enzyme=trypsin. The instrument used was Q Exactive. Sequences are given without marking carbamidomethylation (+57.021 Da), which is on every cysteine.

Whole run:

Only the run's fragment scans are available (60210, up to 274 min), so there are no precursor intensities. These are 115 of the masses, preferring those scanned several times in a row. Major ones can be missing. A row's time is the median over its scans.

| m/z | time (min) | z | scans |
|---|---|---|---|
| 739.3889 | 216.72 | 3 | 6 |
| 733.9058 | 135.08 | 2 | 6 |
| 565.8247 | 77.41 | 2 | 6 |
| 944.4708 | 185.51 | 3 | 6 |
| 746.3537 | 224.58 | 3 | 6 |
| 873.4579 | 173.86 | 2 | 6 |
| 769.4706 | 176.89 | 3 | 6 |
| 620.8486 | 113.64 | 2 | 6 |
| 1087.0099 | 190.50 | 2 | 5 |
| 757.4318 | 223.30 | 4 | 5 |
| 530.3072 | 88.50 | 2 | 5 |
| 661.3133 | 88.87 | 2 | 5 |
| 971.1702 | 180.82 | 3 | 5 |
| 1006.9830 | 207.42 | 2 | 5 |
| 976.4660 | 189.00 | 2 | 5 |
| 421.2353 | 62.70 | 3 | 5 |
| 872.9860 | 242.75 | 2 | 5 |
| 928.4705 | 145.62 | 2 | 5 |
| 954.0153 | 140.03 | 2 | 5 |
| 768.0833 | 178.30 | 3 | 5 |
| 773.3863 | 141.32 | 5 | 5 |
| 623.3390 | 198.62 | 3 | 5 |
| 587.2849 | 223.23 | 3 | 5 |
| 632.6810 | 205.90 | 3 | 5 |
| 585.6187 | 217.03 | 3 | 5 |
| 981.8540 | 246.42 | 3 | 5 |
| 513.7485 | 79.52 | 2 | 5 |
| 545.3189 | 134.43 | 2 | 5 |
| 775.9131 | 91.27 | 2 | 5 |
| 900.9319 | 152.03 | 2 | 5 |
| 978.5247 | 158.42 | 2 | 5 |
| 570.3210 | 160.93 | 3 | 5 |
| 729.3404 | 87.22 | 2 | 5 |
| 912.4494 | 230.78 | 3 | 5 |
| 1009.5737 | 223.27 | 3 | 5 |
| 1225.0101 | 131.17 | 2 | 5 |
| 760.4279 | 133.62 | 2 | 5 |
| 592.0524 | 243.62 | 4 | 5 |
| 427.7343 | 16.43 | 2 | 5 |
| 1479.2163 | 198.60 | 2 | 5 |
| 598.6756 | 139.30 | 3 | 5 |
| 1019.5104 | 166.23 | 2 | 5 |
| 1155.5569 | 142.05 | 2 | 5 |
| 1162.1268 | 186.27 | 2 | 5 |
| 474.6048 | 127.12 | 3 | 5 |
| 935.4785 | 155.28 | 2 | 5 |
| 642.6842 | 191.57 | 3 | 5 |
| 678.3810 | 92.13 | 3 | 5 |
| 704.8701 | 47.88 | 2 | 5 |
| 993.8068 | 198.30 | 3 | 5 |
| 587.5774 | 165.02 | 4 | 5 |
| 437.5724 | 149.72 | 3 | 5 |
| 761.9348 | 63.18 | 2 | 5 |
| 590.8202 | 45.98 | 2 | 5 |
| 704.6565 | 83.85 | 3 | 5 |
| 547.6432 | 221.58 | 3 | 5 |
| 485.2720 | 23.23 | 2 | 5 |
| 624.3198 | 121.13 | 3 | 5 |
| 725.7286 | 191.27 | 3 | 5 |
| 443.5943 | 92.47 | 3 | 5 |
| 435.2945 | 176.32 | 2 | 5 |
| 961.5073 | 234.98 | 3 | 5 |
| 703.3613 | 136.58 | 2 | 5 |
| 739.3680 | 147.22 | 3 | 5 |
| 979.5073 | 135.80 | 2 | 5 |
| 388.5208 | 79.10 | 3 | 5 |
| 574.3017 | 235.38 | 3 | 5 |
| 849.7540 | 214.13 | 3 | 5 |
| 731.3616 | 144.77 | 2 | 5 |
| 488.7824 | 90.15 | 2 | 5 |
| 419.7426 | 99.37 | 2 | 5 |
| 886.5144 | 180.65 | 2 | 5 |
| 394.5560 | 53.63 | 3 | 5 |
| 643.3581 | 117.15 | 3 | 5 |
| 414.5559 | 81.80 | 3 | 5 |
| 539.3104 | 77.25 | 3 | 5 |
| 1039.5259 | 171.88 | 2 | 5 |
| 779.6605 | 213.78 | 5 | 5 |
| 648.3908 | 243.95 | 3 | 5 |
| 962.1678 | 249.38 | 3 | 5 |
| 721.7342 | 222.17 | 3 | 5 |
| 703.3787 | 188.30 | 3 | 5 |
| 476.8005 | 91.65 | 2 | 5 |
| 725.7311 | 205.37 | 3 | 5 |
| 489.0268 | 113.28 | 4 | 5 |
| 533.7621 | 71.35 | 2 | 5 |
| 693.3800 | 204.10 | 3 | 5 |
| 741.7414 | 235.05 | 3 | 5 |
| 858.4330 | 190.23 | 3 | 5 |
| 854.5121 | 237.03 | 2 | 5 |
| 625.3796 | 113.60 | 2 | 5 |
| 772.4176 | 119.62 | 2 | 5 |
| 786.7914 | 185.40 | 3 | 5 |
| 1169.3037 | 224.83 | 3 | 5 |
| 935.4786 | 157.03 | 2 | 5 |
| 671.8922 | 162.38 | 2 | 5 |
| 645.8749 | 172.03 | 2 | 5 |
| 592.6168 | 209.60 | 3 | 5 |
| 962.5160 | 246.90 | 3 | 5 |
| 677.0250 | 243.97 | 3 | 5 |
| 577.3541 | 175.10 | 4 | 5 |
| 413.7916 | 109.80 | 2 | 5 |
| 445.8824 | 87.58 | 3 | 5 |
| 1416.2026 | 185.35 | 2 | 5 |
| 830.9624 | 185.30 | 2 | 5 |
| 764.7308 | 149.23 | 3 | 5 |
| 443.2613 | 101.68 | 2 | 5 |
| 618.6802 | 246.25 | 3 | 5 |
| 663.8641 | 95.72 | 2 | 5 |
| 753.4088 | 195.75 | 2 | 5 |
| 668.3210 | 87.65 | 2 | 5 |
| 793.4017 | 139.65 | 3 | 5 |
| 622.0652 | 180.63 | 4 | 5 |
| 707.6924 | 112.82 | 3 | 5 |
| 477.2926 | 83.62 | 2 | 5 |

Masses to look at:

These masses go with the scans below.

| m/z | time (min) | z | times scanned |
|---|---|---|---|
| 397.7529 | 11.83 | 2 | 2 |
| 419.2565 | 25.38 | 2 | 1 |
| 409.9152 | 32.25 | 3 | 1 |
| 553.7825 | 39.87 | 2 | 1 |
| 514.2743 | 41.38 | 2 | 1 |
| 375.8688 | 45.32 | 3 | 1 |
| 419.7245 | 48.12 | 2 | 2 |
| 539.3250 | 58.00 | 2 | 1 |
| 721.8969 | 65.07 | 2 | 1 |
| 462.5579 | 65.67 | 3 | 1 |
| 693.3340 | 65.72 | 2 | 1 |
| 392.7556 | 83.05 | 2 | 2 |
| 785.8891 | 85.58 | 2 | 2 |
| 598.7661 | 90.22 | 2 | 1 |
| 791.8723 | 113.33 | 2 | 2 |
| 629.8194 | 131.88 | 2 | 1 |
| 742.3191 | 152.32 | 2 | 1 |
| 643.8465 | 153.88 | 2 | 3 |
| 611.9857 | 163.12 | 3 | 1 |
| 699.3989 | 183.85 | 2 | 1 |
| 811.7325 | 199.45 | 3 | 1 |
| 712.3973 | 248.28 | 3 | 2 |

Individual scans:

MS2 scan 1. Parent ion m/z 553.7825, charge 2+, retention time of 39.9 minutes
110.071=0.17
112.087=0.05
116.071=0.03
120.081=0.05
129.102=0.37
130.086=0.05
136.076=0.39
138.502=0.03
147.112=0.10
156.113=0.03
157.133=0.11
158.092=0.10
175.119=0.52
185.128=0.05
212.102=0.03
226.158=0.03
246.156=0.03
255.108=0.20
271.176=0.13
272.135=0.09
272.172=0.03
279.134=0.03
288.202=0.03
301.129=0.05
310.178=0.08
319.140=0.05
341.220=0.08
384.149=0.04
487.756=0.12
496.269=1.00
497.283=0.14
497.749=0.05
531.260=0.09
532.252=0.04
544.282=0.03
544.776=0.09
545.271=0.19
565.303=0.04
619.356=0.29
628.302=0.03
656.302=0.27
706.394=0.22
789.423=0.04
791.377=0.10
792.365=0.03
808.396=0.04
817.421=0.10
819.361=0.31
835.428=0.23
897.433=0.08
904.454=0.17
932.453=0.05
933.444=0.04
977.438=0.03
Assignments:
175.119,y(1)
288.202,y(2)
619.356,y(5)
310.178,y(5)^2
706.394,y(6)
835.428,y(7)
496.269,y(8)^2
272.135,b(2)
656.302,b(6)
819.361,b(7)
932.453,b(8)
158.092,y(1)-NH3
271.176,y(2)-NH3
817.421,y(7)-H2O
487.756,y(8)-NH3^2
255.108,b(2)-NH3
384.149,b(3)-NH3
628.302,a(6)
904.454,a(8)
544.776,precursor-H2O^2
545.271,precursor-NH3^2
112.087,immonium R-NH3
136.076,immonium Y
Rank 1: DRESPAYLR (confidence 0.99)

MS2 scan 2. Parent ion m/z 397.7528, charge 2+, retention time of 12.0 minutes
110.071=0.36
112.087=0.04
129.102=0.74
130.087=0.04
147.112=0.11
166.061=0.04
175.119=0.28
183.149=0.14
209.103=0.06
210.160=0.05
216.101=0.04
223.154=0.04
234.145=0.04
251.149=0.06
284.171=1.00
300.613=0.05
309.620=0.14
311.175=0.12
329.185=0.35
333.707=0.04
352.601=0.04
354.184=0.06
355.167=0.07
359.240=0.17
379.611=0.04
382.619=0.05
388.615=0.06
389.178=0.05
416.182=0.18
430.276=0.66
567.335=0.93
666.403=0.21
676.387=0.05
Assignments:
175.119,y(1)
359.240,y(3)
430.276,y(4)
567.335,y(5)
284.171,y(5)^2
666.403,y(6)
333.707,y(6)^2
210.160,b(2)-H2O
209.103,internal-HA
110.071,immonium H
112.087,immonium R-NH3
Rank 1: KVHAAIR (confidence 0.99)

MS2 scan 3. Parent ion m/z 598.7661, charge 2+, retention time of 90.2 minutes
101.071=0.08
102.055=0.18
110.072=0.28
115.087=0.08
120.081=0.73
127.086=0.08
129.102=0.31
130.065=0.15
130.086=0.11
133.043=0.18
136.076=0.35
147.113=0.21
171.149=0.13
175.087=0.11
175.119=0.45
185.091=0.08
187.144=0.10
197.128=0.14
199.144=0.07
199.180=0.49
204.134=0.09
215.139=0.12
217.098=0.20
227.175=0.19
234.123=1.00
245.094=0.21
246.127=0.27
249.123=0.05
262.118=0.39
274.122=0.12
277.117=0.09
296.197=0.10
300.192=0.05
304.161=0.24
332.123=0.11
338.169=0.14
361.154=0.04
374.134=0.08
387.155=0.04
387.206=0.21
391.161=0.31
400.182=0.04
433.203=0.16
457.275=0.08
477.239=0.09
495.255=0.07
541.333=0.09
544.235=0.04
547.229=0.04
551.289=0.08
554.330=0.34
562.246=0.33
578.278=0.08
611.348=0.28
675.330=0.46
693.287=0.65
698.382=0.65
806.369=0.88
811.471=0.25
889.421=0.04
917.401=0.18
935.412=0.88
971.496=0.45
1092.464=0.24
Assignments:
175.119,y(1)
304.161,y(2)
433.203,y(3)
562.246,y(4)
693.287,y(5)
806.369,y(6)
935.412,y(7)
262.118,b(2)
391.161,b(3)
544.235,y(4)-H2O
917.401,y(7)-H2O
245.094,b(2)-NH3
374.134,b(3)-NH3
234.123,a(2)
249.123,internal-FE-CO
277.117,internal-FE
102.055,immonium E
120.081,immonium F
Rank 1: NFELMEEER (confidence 0.99)

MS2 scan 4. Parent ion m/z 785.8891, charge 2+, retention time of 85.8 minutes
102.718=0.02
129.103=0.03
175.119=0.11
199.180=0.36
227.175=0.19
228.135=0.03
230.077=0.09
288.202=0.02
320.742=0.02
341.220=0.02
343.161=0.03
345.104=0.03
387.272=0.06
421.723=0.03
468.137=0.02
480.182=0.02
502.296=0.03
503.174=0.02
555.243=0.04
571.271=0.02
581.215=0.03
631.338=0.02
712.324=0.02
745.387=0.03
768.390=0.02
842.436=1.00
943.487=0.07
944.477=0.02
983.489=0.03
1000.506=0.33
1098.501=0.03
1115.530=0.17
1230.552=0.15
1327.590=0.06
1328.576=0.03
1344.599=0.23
Assignments:
175.119,y(1)
288.202,y(2)
387.272,y(3)
502.296,y(4)
631.338,y(5)
745.387,y(6)
842.436,y(7)
421.723,y(7)^2
943.487,y(8)
1000.506,y(9)
1115.530,y(10)
1230.552,y(11)
1344.599,y(12)
227.175,b(2)
341.220,b(3)
571.271,b(5)
983.489,y(9)-NH3
1098.501,y(10)-NH3
1327.590,y(12)-NH3
712.324,b(7)-NH3
199.180,a(2)
228.135,internal-LN
230.077,internal-ND
343.161,internal-LND
345.104,internal-NDD
555.243,internal-PNEDV
Rank 1: LLNDDGTPNEDVIR (confidence 0.99)

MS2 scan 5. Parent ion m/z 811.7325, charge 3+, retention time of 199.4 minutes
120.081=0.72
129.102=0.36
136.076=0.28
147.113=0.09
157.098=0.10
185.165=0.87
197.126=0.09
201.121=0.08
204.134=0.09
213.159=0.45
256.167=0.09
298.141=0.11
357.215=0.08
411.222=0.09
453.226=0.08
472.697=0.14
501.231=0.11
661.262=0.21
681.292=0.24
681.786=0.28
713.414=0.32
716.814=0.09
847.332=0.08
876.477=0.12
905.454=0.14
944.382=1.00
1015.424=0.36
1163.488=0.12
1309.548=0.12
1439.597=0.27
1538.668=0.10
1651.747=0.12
Assignments:
147.113,y(1)
661.262,y(5)
847.332,y(6)
944.382,y(7)
472.697,y(7)^2
1015.424,y(8)
1309.548,y(10)
213.159,b(2)
129.102,y(1)-H2O
185.165,a(2)
157.098,internal-GV
256.167,internal-GVV
120.081,immonium F
Rank 1: VLNSNGVVLVEFFAPWCGHCK (confidence 0.90)

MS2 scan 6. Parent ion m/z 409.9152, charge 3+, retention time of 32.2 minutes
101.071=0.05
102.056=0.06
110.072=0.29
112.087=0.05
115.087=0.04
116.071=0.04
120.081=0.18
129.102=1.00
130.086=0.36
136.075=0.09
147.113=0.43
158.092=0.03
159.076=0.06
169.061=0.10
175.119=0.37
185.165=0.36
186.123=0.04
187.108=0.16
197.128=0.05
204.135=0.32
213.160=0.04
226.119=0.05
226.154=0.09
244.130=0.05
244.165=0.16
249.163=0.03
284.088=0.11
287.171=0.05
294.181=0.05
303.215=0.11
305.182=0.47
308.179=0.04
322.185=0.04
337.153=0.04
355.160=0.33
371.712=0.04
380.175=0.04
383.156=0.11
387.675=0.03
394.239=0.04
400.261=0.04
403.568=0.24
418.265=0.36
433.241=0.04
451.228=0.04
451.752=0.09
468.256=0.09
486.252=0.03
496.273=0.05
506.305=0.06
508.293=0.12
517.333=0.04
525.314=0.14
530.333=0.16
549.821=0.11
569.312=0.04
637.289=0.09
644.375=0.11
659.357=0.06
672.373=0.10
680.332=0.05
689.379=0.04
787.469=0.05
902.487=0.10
Assignments:
147.113,y(1)
244.165,y(2)
530.333,y(5)
787.469,y(7)
394.239,y(7)^2
902.487,y(8)
451.752,y(8)^2
508.293,y(9)^2
213.160,b(2)
129.102,y(1)-H2O
130.086,y(1)-NH3
226.154,y(2)-H2O
185.165,a(2)
287.171,internal-TGK
102.056,immonium E
Rank 1: LVIDKETGKPK (confidence 0.99)

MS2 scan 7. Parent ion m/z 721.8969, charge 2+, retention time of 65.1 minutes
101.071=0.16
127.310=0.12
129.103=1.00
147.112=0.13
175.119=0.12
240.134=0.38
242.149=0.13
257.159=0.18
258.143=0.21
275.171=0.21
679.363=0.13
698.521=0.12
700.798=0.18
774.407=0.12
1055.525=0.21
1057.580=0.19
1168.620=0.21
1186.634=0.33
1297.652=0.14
Assignments:
147.112,y(1)
275.171,y(2)
774.407,y(6)
1057.580,y(9)
1186.634,y(10)
257.159,b(2)
1055.525,b(9)
1168.620,b(10)
129.103,y(1)-H2O
258.143,y(2)-NH3
1297.652,y(11)-NH3
240.134,b(2)-NH3
242.149,internal-LQ
101.071,immonium Q
Rank 1: KQEGLLQEEIQK (confidence 0.99)

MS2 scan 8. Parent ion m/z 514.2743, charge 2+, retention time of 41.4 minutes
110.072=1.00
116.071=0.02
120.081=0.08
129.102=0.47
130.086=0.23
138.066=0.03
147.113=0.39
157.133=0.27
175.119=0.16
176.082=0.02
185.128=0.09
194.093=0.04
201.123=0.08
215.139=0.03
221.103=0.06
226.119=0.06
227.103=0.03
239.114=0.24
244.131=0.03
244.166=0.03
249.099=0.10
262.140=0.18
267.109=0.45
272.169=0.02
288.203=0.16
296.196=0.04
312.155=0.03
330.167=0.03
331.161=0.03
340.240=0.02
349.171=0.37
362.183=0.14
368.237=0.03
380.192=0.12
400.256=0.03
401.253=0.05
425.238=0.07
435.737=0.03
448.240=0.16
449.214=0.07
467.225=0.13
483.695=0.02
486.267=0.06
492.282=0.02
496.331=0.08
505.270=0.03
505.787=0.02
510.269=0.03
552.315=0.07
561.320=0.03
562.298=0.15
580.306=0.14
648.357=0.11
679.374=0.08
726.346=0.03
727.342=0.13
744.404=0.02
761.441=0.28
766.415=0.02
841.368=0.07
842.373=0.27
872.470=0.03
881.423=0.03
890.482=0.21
Assignments:
147.113,y(1)
262.140,y(2)
349.171,y(3)
448.240,y(4)
561.320,y(5)
648.357,y(6)
761.441,y(7)
890.482,y(8)
267.109,b(2)
380.192,b(3)
467.225,b(4)
580.306,b(5)
679.374,b(6)
766.415,b(7)
129.102,y(1)-H2O
130.086,y(1)-NH3
244.131,y(2)-H2O
331.161,y(3)-H2O
872.470,y(8)-H2O
249.099,b(2)-H2O
362.183,b(3)-H2O
449.214,b(4)-H2O
562.298,b(5)-H2O
239.114,a(2)
552.315,a(5)
505.270,precursor-H2O^2
201.123,internal-LS
312.155,internal-ELS-H2O
330.167,internal-ELS
110.072,immonium H
Rank 1: HELSIVSDK (confidence 0.99)

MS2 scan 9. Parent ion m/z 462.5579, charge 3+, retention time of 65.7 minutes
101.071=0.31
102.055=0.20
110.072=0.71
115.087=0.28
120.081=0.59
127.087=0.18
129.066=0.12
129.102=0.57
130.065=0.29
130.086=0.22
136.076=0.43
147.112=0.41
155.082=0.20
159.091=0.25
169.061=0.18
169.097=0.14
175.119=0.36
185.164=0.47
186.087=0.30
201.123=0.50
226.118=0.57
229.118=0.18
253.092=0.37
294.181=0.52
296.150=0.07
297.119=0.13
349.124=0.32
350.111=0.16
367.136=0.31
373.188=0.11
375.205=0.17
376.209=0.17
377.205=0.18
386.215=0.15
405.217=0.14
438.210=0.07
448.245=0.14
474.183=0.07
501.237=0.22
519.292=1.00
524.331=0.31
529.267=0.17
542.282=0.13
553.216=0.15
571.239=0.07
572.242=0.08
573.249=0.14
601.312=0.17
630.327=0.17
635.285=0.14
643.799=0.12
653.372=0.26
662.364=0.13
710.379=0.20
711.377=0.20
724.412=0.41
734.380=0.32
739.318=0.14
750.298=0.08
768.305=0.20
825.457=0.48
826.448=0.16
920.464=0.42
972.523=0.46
Assignments:
147.112,y(1)
294.181,y(2)
519.292,y(4)
734.380,y(6)
920.464,y(7)
529.267,y(8)^2
643.799,y(10)^2
739.318,b(6)
129.102,y(1)-H2O
130.086,y(1)-NH3
405.217,y(3)-NH3
630.327,y(5)-NH3
635.285,y(10)-NH3^2
367.136,internal-NDH
373.188,internal-PQF
553.216,internal-NDHW
101.071,immonium Q
110.072,immonium H
120.081,immonium F
159.091,immonium W
Rank 1: VNDHWSQPQFK (confidence 0.99)

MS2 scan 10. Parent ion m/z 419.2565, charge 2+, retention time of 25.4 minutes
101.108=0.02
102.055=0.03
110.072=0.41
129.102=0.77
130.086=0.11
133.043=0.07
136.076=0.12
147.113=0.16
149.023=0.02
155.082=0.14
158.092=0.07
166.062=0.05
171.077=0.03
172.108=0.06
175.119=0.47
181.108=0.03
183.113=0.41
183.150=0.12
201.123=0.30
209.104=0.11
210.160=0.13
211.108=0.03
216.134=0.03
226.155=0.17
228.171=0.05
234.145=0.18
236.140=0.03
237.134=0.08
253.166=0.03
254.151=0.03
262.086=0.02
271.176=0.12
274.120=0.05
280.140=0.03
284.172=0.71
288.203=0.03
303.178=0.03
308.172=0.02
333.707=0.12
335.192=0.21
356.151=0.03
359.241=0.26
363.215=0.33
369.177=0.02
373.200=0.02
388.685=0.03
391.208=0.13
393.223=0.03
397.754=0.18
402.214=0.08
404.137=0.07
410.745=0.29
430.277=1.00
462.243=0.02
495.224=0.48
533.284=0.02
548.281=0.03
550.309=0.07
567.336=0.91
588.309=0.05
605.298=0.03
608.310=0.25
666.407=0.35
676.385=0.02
Against scan 2, this peptide measures about 43.01 Da heavier. The peaks in common include scan 2's y(1), y(3), y(4), y(5), y(5)^2, y(6) and y(6)^2.
Assignments:
175.119,y(1)
288.203,y(2)
359.241,y(3)
430.277,y(4)
567.336,y(5)
284.172,y(5)^2
666.407,y(6)
333.707,y(6)^2
172.108,b(1)
271.176,b(2)
550.309,b(5)
158.092,y(1)-NH3
253.166,b(2)-H2O
254.151,b(2)-NH3
391.208,b(3)-NH3
462.243,b(4)-NH3
533.284,b(5)-NH3
410.745,precursor-NH3^2
181.108,internal-HA-CO
209.104,internal-HA
237.134,internal-VH
280.140,internal-HAA
308.172,internal-VHA
393.223,internal-HAAI
101.108,immonium K
110.072,immonium H
Rank 1: (carb)-KVHAAIR (confidence 0.90)

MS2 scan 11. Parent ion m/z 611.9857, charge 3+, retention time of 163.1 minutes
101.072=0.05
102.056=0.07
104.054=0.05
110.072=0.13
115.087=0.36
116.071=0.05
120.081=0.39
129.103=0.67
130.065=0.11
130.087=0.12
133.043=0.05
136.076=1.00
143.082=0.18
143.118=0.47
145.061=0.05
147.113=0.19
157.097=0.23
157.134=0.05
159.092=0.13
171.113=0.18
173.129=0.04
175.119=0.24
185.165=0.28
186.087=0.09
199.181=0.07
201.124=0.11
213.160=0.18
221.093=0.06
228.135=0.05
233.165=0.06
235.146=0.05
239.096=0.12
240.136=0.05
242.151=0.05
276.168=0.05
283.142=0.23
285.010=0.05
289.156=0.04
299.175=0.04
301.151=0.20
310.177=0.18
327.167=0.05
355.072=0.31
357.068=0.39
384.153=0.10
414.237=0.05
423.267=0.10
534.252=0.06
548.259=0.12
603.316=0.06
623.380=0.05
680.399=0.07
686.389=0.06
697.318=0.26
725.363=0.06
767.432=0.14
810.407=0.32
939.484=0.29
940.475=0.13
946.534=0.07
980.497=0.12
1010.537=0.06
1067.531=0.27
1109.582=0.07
Assignments:
147.113,y(1)
310.177,y(2)
623.380,y(5)
680.399,y(6)
767.432,y(7)
939.484,y(9)
1109.582,y(11)
171.113,b(2)
129.103,y(1)-H2O
130.087,y(1)-NH3
143.118,a(2)
228.135,internal-VAG
242.151,internal-AGL
384.153,internal-YGY
136.076,immonium Y
Rank 1: GLYGYVAGLGDSGSILYK as its M+1 isotope (confidence 0.99)

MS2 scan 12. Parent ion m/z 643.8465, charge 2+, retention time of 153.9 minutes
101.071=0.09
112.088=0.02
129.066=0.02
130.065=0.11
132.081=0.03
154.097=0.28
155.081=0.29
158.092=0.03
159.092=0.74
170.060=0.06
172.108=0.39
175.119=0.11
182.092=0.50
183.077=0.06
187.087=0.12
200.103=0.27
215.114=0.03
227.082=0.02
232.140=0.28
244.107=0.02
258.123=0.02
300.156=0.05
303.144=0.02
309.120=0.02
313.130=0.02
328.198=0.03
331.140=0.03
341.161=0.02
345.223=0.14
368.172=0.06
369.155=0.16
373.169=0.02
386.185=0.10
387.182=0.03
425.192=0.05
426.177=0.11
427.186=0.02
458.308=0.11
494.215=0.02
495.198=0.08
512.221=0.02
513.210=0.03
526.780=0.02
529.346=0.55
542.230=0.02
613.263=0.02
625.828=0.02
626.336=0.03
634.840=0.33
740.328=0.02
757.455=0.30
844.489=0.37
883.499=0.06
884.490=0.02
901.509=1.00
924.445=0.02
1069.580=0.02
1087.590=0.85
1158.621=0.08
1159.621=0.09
Assignments:
175.119,y(1)
232.140,y(2)
345.223,y(3)
458.308,y(4)
529.346,y(5)
757.455,y(7)
844.489,y(8)
901.509,y(9)
1087.590,y(10)
1158.621,y(11)
200.103,b(2)
386.185,b(3)
158.092,y(1)-NH3
215.114,y(2)-NH3
328.198,y(3)-NH3
883.499,y(9)-H2O
884.490,y(9)-NH3
1069.580,y(10)-H2O
182.092,b(2)-H2O
183.077,b(2)-NH3
368.172,b(3)-H2O
369.155,b(3)-NH3
425.192,b(4)-H2O
426.177,b(4)-NH3
512.221,b(5)-H2O
513.210,b(5)-NH3
101.071,a(1)
172.108,a(2)
634.840,precursor-H2O^2
244.107,internal-WG
258.123,internal-AW
300.156,internal-LDA
313.130,internal-WGS-H2O
331.140,internal-WGS
373.169,internal-GSLD
112.088,immonium R-NH3
159.092,immonium W
1159.621,y(11)+i
Rank 1: QAWGSLDALIGR (confidence 0.99)

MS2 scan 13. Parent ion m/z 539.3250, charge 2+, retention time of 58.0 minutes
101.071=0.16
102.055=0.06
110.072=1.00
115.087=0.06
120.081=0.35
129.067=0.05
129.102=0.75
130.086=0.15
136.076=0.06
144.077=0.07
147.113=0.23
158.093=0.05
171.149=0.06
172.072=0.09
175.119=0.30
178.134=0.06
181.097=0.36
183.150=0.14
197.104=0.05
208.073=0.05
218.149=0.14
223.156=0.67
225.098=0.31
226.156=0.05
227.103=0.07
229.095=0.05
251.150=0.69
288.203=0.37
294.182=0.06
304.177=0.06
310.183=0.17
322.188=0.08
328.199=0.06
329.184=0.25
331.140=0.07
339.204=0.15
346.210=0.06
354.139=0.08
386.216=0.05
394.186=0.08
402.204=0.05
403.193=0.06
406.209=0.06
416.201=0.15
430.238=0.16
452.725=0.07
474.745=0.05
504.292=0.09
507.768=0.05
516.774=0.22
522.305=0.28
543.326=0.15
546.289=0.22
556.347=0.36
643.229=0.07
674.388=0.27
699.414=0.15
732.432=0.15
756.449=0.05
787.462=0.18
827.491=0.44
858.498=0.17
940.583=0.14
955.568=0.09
Assignments:
147.113,y(1)
218.149,y(2)
346.210,y(3)
556.347,y(5)
827.491,y(8)
940.583,y(9)
251.150,b(2)
322.188,b(3)
522.305,b(5)
310.183,b(6)^2
732.432,b(7)
129.102,y(1)-H2O
130.086,y(1)-NH3
328.199,y(3)-H2O
329.184,y(3)-NH3
304.177,b(3)-H2O
504.292,b(5)-H2O
223.156,a(2)
339.204,internal-PIQ
101.071,immonium Q
110.072,immonium H
Rank 1: HLASLPIQAK (confidence 0.99)

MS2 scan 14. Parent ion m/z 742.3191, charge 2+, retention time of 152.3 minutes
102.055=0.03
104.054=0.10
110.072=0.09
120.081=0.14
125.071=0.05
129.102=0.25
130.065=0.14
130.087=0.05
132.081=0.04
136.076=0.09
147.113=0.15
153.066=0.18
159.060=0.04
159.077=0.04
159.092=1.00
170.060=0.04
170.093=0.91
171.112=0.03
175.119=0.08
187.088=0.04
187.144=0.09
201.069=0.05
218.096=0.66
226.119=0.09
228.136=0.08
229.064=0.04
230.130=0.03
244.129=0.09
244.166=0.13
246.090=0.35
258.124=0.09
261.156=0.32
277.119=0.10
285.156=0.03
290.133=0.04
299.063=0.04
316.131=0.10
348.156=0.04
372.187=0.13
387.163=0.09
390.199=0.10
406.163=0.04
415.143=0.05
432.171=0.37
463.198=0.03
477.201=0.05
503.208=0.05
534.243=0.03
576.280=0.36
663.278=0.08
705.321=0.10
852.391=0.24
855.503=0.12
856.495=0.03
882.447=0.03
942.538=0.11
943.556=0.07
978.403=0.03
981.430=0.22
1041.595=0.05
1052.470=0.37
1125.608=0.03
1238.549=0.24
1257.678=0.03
Assignments:
147.113,y(1)
261.156,y(2)
390.199,y(3)
576.280,y(4)
705.321,y(5)
852.391,y(6)
981.430,y(7)
1052.470,y(8)
1238.549,y(9)
246.090,b(2)
432.171,b(3)
503.208,b(4)
129.102,y(1)-H2O
130.087,y(1)-NH3
244.129,y(2)-NH3
372.187,y(3)-H2O
229.064,b(2)-NH3
415.143,b(3)-NH3
218.096,a(2)
230.130,internal-WA-CO
258.124,internal-WA
277.119,internal-EF
316.131,internal-EW
348.156,internal-AEF
406.163,internal-EFE
463.198,internal-FEW
477.201,internal-AEFE
102.055,immonium E
104.054,immonium M
120.081,immonium F
159.092,immonium W
Rank 1: NMWAEFEWENK (confidence 0.99)

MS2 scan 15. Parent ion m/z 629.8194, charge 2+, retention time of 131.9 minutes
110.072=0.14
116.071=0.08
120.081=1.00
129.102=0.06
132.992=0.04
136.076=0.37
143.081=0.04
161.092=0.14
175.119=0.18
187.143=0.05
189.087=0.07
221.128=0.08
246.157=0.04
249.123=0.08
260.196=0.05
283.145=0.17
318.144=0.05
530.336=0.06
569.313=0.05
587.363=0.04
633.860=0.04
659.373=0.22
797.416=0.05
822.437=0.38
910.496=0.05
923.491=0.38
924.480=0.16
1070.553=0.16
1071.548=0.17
Assignments:
175.119,y(1)
530.336,y(4)
659.373,y(5)
822.437,y(6)
923.491,y(7)
1070.553,y(8)
189.087,b(2)
318.144,b(3)-H2O
161.092,a(2)
221.128,internal-TF-CO
249.123,internal-TF
120.081,immonium F
136.076,immonium Y
1071.548,y(8)+i
Rank 1: STFTYEELLR (confidence 0.99)

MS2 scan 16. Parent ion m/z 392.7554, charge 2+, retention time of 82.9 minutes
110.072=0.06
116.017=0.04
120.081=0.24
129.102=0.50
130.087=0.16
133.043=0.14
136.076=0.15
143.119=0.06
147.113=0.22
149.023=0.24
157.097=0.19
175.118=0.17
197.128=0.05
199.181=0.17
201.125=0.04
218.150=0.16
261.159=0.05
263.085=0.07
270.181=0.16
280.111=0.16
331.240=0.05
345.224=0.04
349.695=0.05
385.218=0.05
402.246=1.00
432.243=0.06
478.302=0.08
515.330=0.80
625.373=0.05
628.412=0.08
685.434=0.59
Assignments:
175.118,y(1)
345.224,y(3)
402.246,y(4)
515.330,y(5)
628.412,y(6)
685.434,y(7)
157.097,b(2)
270.181,b(3)
385.218,y(4)-NH3
129.102,a(2)
Rank 1: VGILGLGR (confidence 0.35) or VGIIGLGR (confidence 0.30) or VGLLGLGR (confidence 0.30)

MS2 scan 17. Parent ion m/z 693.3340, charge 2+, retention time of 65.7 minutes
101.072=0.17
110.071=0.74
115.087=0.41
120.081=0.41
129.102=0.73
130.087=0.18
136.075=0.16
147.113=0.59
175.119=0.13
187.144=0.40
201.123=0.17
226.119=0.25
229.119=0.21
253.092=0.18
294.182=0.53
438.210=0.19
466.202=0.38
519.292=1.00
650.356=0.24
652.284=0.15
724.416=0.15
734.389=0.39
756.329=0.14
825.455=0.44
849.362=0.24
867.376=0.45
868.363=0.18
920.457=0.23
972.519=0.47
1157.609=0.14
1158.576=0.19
Same neutral mass as scan 9, at another charge and at about the same time. The peaks in common include that scan's y(1), y(2), y(4), y(6) and y(7).
Assignments:
147.113,y(1)
294.182,y(2)
519.292,y(4)
734.389,y(6)
920.457,y(7)
466.202,b(4)
652.284,b(5)
867.376,b(7)
129.102,y(1)-H2O
130.087,y(1)-NH3
849.362,b(7)-H2O
438.210,a(4)
226.119,internal-QP
253.092,internal-DH
101.072,immonium Q
110.071,immonium H
120.081,immonium F
Rank 1: VNDHWSQPQFK (confidence 0.99)

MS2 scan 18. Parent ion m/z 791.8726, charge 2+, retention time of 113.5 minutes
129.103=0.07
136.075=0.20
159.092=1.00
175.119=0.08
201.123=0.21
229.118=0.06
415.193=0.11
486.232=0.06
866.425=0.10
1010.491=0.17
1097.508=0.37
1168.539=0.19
Assignments:
866.425,y(7)
1010.491,y(9)
1097.508,y(10)
1168.539,y(11)
229.118,b(2)
415.193,b(3)
486.232,b(4)
129.103,y(1)-H2O
201.123,a(2)
136.075,immonium Y
159.092,immonium W
Rank 1: DIWASGSANEEYLK (confidence 0.90)

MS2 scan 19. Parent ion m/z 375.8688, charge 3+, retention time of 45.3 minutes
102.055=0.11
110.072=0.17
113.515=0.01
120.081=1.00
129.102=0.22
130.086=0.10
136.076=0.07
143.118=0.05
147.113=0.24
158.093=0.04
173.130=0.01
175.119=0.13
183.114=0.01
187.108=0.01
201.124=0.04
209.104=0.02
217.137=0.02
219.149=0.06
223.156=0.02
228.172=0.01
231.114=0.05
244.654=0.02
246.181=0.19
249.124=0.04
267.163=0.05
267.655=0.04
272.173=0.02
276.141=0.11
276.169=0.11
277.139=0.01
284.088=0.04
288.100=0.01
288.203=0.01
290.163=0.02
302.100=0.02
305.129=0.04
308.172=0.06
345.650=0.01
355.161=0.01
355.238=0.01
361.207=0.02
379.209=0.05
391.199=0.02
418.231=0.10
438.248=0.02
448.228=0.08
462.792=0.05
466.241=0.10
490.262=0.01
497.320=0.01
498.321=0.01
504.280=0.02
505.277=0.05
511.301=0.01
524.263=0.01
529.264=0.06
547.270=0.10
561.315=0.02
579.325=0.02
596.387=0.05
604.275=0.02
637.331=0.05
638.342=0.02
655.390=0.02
Assignments:
147.113,y(1)
246.181,y(2)
361.207,y(3)
418.231,y(4)
547.270,y(5)
308.172,b(3)
379.209,b(4)
466.241,b(5)
579.325,b(6)
290.163,b(6)^2
129.102,y(1)-H2O
130.086,y(1)-NH3
228.172,y(2)-H2O
529.264,y(5)-H2O
448.228,b(5)-H2O
561.315,b(6)-H2O
143.118,a(2)
438.248,a(5)
284.088,internal-EGD-H2O
302.100,internal-EGD
102.055,immonium E
110.072,immonium H
Rank 1: GLHASIEGDVK (confidence 0.99)

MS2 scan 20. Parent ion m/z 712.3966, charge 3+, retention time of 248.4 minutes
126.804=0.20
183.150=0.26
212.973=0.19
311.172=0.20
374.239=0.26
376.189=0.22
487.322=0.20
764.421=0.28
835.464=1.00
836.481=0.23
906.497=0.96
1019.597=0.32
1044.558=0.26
Assignments:
374.239,y(3)
487.322,y(4)
764.421,y(6)
835.464,y(7)
906.497,y(8)
1019.597,y(9)
Rank 1: VDQATLFDLILAANYLNIK (confidence 0.90)

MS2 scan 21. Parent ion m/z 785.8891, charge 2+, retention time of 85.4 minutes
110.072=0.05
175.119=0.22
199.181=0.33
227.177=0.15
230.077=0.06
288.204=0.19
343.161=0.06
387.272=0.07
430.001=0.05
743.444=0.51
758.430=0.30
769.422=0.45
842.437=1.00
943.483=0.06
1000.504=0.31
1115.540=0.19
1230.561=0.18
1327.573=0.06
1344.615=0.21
The same precursor as scan 4 and at about the same time. The peaks in common include that scan's y(2), y(3), y(7), y(8), y(9), y(10), y(11) and y(12).
Assignments:
175.119,y(1)
288.204,y(2)
387.272,y(3)
842.437,y(7)
943.483,y(8)
1000.504,y(9)
1115.540,y(10)
1230.561,y(11)
1344.615,y(12)
227.177,b(2)
1327.573,y(12)-NH3
199.181,a(2)
230.077,internal-ND
343.161,internal-LND
Rank 1: LLNDDGTPNEDVIR (confidence 0.99)

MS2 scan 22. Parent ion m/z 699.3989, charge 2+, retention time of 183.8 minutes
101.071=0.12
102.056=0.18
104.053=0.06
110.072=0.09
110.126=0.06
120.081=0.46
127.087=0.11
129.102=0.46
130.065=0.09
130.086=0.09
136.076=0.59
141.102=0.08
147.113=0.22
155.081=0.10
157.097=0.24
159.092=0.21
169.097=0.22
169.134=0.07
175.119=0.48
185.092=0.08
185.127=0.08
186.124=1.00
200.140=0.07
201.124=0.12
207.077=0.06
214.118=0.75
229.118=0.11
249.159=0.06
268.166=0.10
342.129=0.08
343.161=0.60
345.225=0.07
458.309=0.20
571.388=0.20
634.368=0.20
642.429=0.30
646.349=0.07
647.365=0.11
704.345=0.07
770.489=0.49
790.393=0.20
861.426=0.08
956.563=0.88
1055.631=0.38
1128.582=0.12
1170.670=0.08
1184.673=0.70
Assignments:
175.119,y(1)
345.225,y(3)
458.309,y(4)
571.388,y(5)
642.429,y(6)
770.489,y(7)
956.563,y(8)
1055.631,y(9)
1184.673,y(10)
214.118,b(2)
343.161,b(3)
186.124,a(2)
185.127,internal-AL
201.124,internal-VE-CO
229.118,internal-VE
101.071,immonium Q
102.056,immonium E
159.092,immonium W
Rank 1: NVEVWQALLAVR (confidence 0.99)

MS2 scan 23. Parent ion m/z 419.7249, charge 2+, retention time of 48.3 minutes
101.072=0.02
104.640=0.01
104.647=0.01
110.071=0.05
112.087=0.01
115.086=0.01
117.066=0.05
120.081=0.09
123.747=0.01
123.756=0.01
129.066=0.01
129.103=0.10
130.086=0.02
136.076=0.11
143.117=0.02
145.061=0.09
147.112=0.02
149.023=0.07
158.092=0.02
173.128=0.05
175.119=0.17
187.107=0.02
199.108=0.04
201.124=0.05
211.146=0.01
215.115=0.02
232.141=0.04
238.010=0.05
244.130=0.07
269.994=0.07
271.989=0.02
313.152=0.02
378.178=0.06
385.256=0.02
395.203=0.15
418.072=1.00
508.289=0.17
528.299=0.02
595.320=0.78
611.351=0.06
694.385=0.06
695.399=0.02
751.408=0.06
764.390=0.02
Assignments:
175.119,y(1)
232.141,y(2)
395.203,y(3)
508.289,y(4)
595.320,y(5)
694.385,y(6)
751.408,y(7)
145.061,b(2)
244.130,b(3)
158.092,y(1)-NH3
215.115,y(2)-NH3
378.178,y(3)-NH3
313.152,b(4)-H2O
117.066,a(2)
173.128,internal-SL-CO
187.107,internal-VS
201.124,internal-SL
112.087,immonium R-NH3
136.076,immonium Y
Rank 1: SGVSLYGR (confidence 0.99)

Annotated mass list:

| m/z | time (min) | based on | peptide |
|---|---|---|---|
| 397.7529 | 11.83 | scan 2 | KVHAAIR |
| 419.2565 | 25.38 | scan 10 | (carb)-KVHAAIR |
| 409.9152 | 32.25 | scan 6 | LVIDKETGKPK |
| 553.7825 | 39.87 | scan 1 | DRESPAYLR |
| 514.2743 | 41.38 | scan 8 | HELSIVSDK |
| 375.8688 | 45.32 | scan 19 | GLHASIEGDVK |
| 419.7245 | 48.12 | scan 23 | SGVSLYGR |
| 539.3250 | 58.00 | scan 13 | HLASLPIQAK |
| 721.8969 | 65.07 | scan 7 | KQEGLLQEEIQK |
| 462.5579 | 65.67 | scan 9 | VNDHWSQPQFK |
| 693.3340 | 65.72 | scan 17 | VNDHWSQPQFK |
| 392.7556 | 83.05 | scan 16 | VGILGLGR (I or L uncertain) |
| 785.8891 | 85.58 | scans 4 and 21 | LLNDDGTPNEDVIR |
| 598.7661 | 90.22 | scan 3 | NFELMEEER |
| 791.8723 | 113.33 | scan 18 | DIWASGSANEEYLK |
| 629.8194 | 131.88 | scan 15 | STFTYEELLR |
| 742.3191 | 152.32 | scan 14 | NMWAEFEWENK |
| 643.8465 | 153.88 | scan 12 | QAWGSLDALIGR |
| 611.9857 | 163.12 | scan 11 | GLYGYVAGLGDSGSILYK as its M+1 isotope |
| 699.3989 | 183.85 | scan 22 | NVEVWQALLAVR |
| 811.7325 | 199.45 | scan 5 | VLNSNGVVLVEFFAPWCGHCK |
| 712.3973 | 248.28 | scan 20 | VDQATLFDLILAANYLNIK |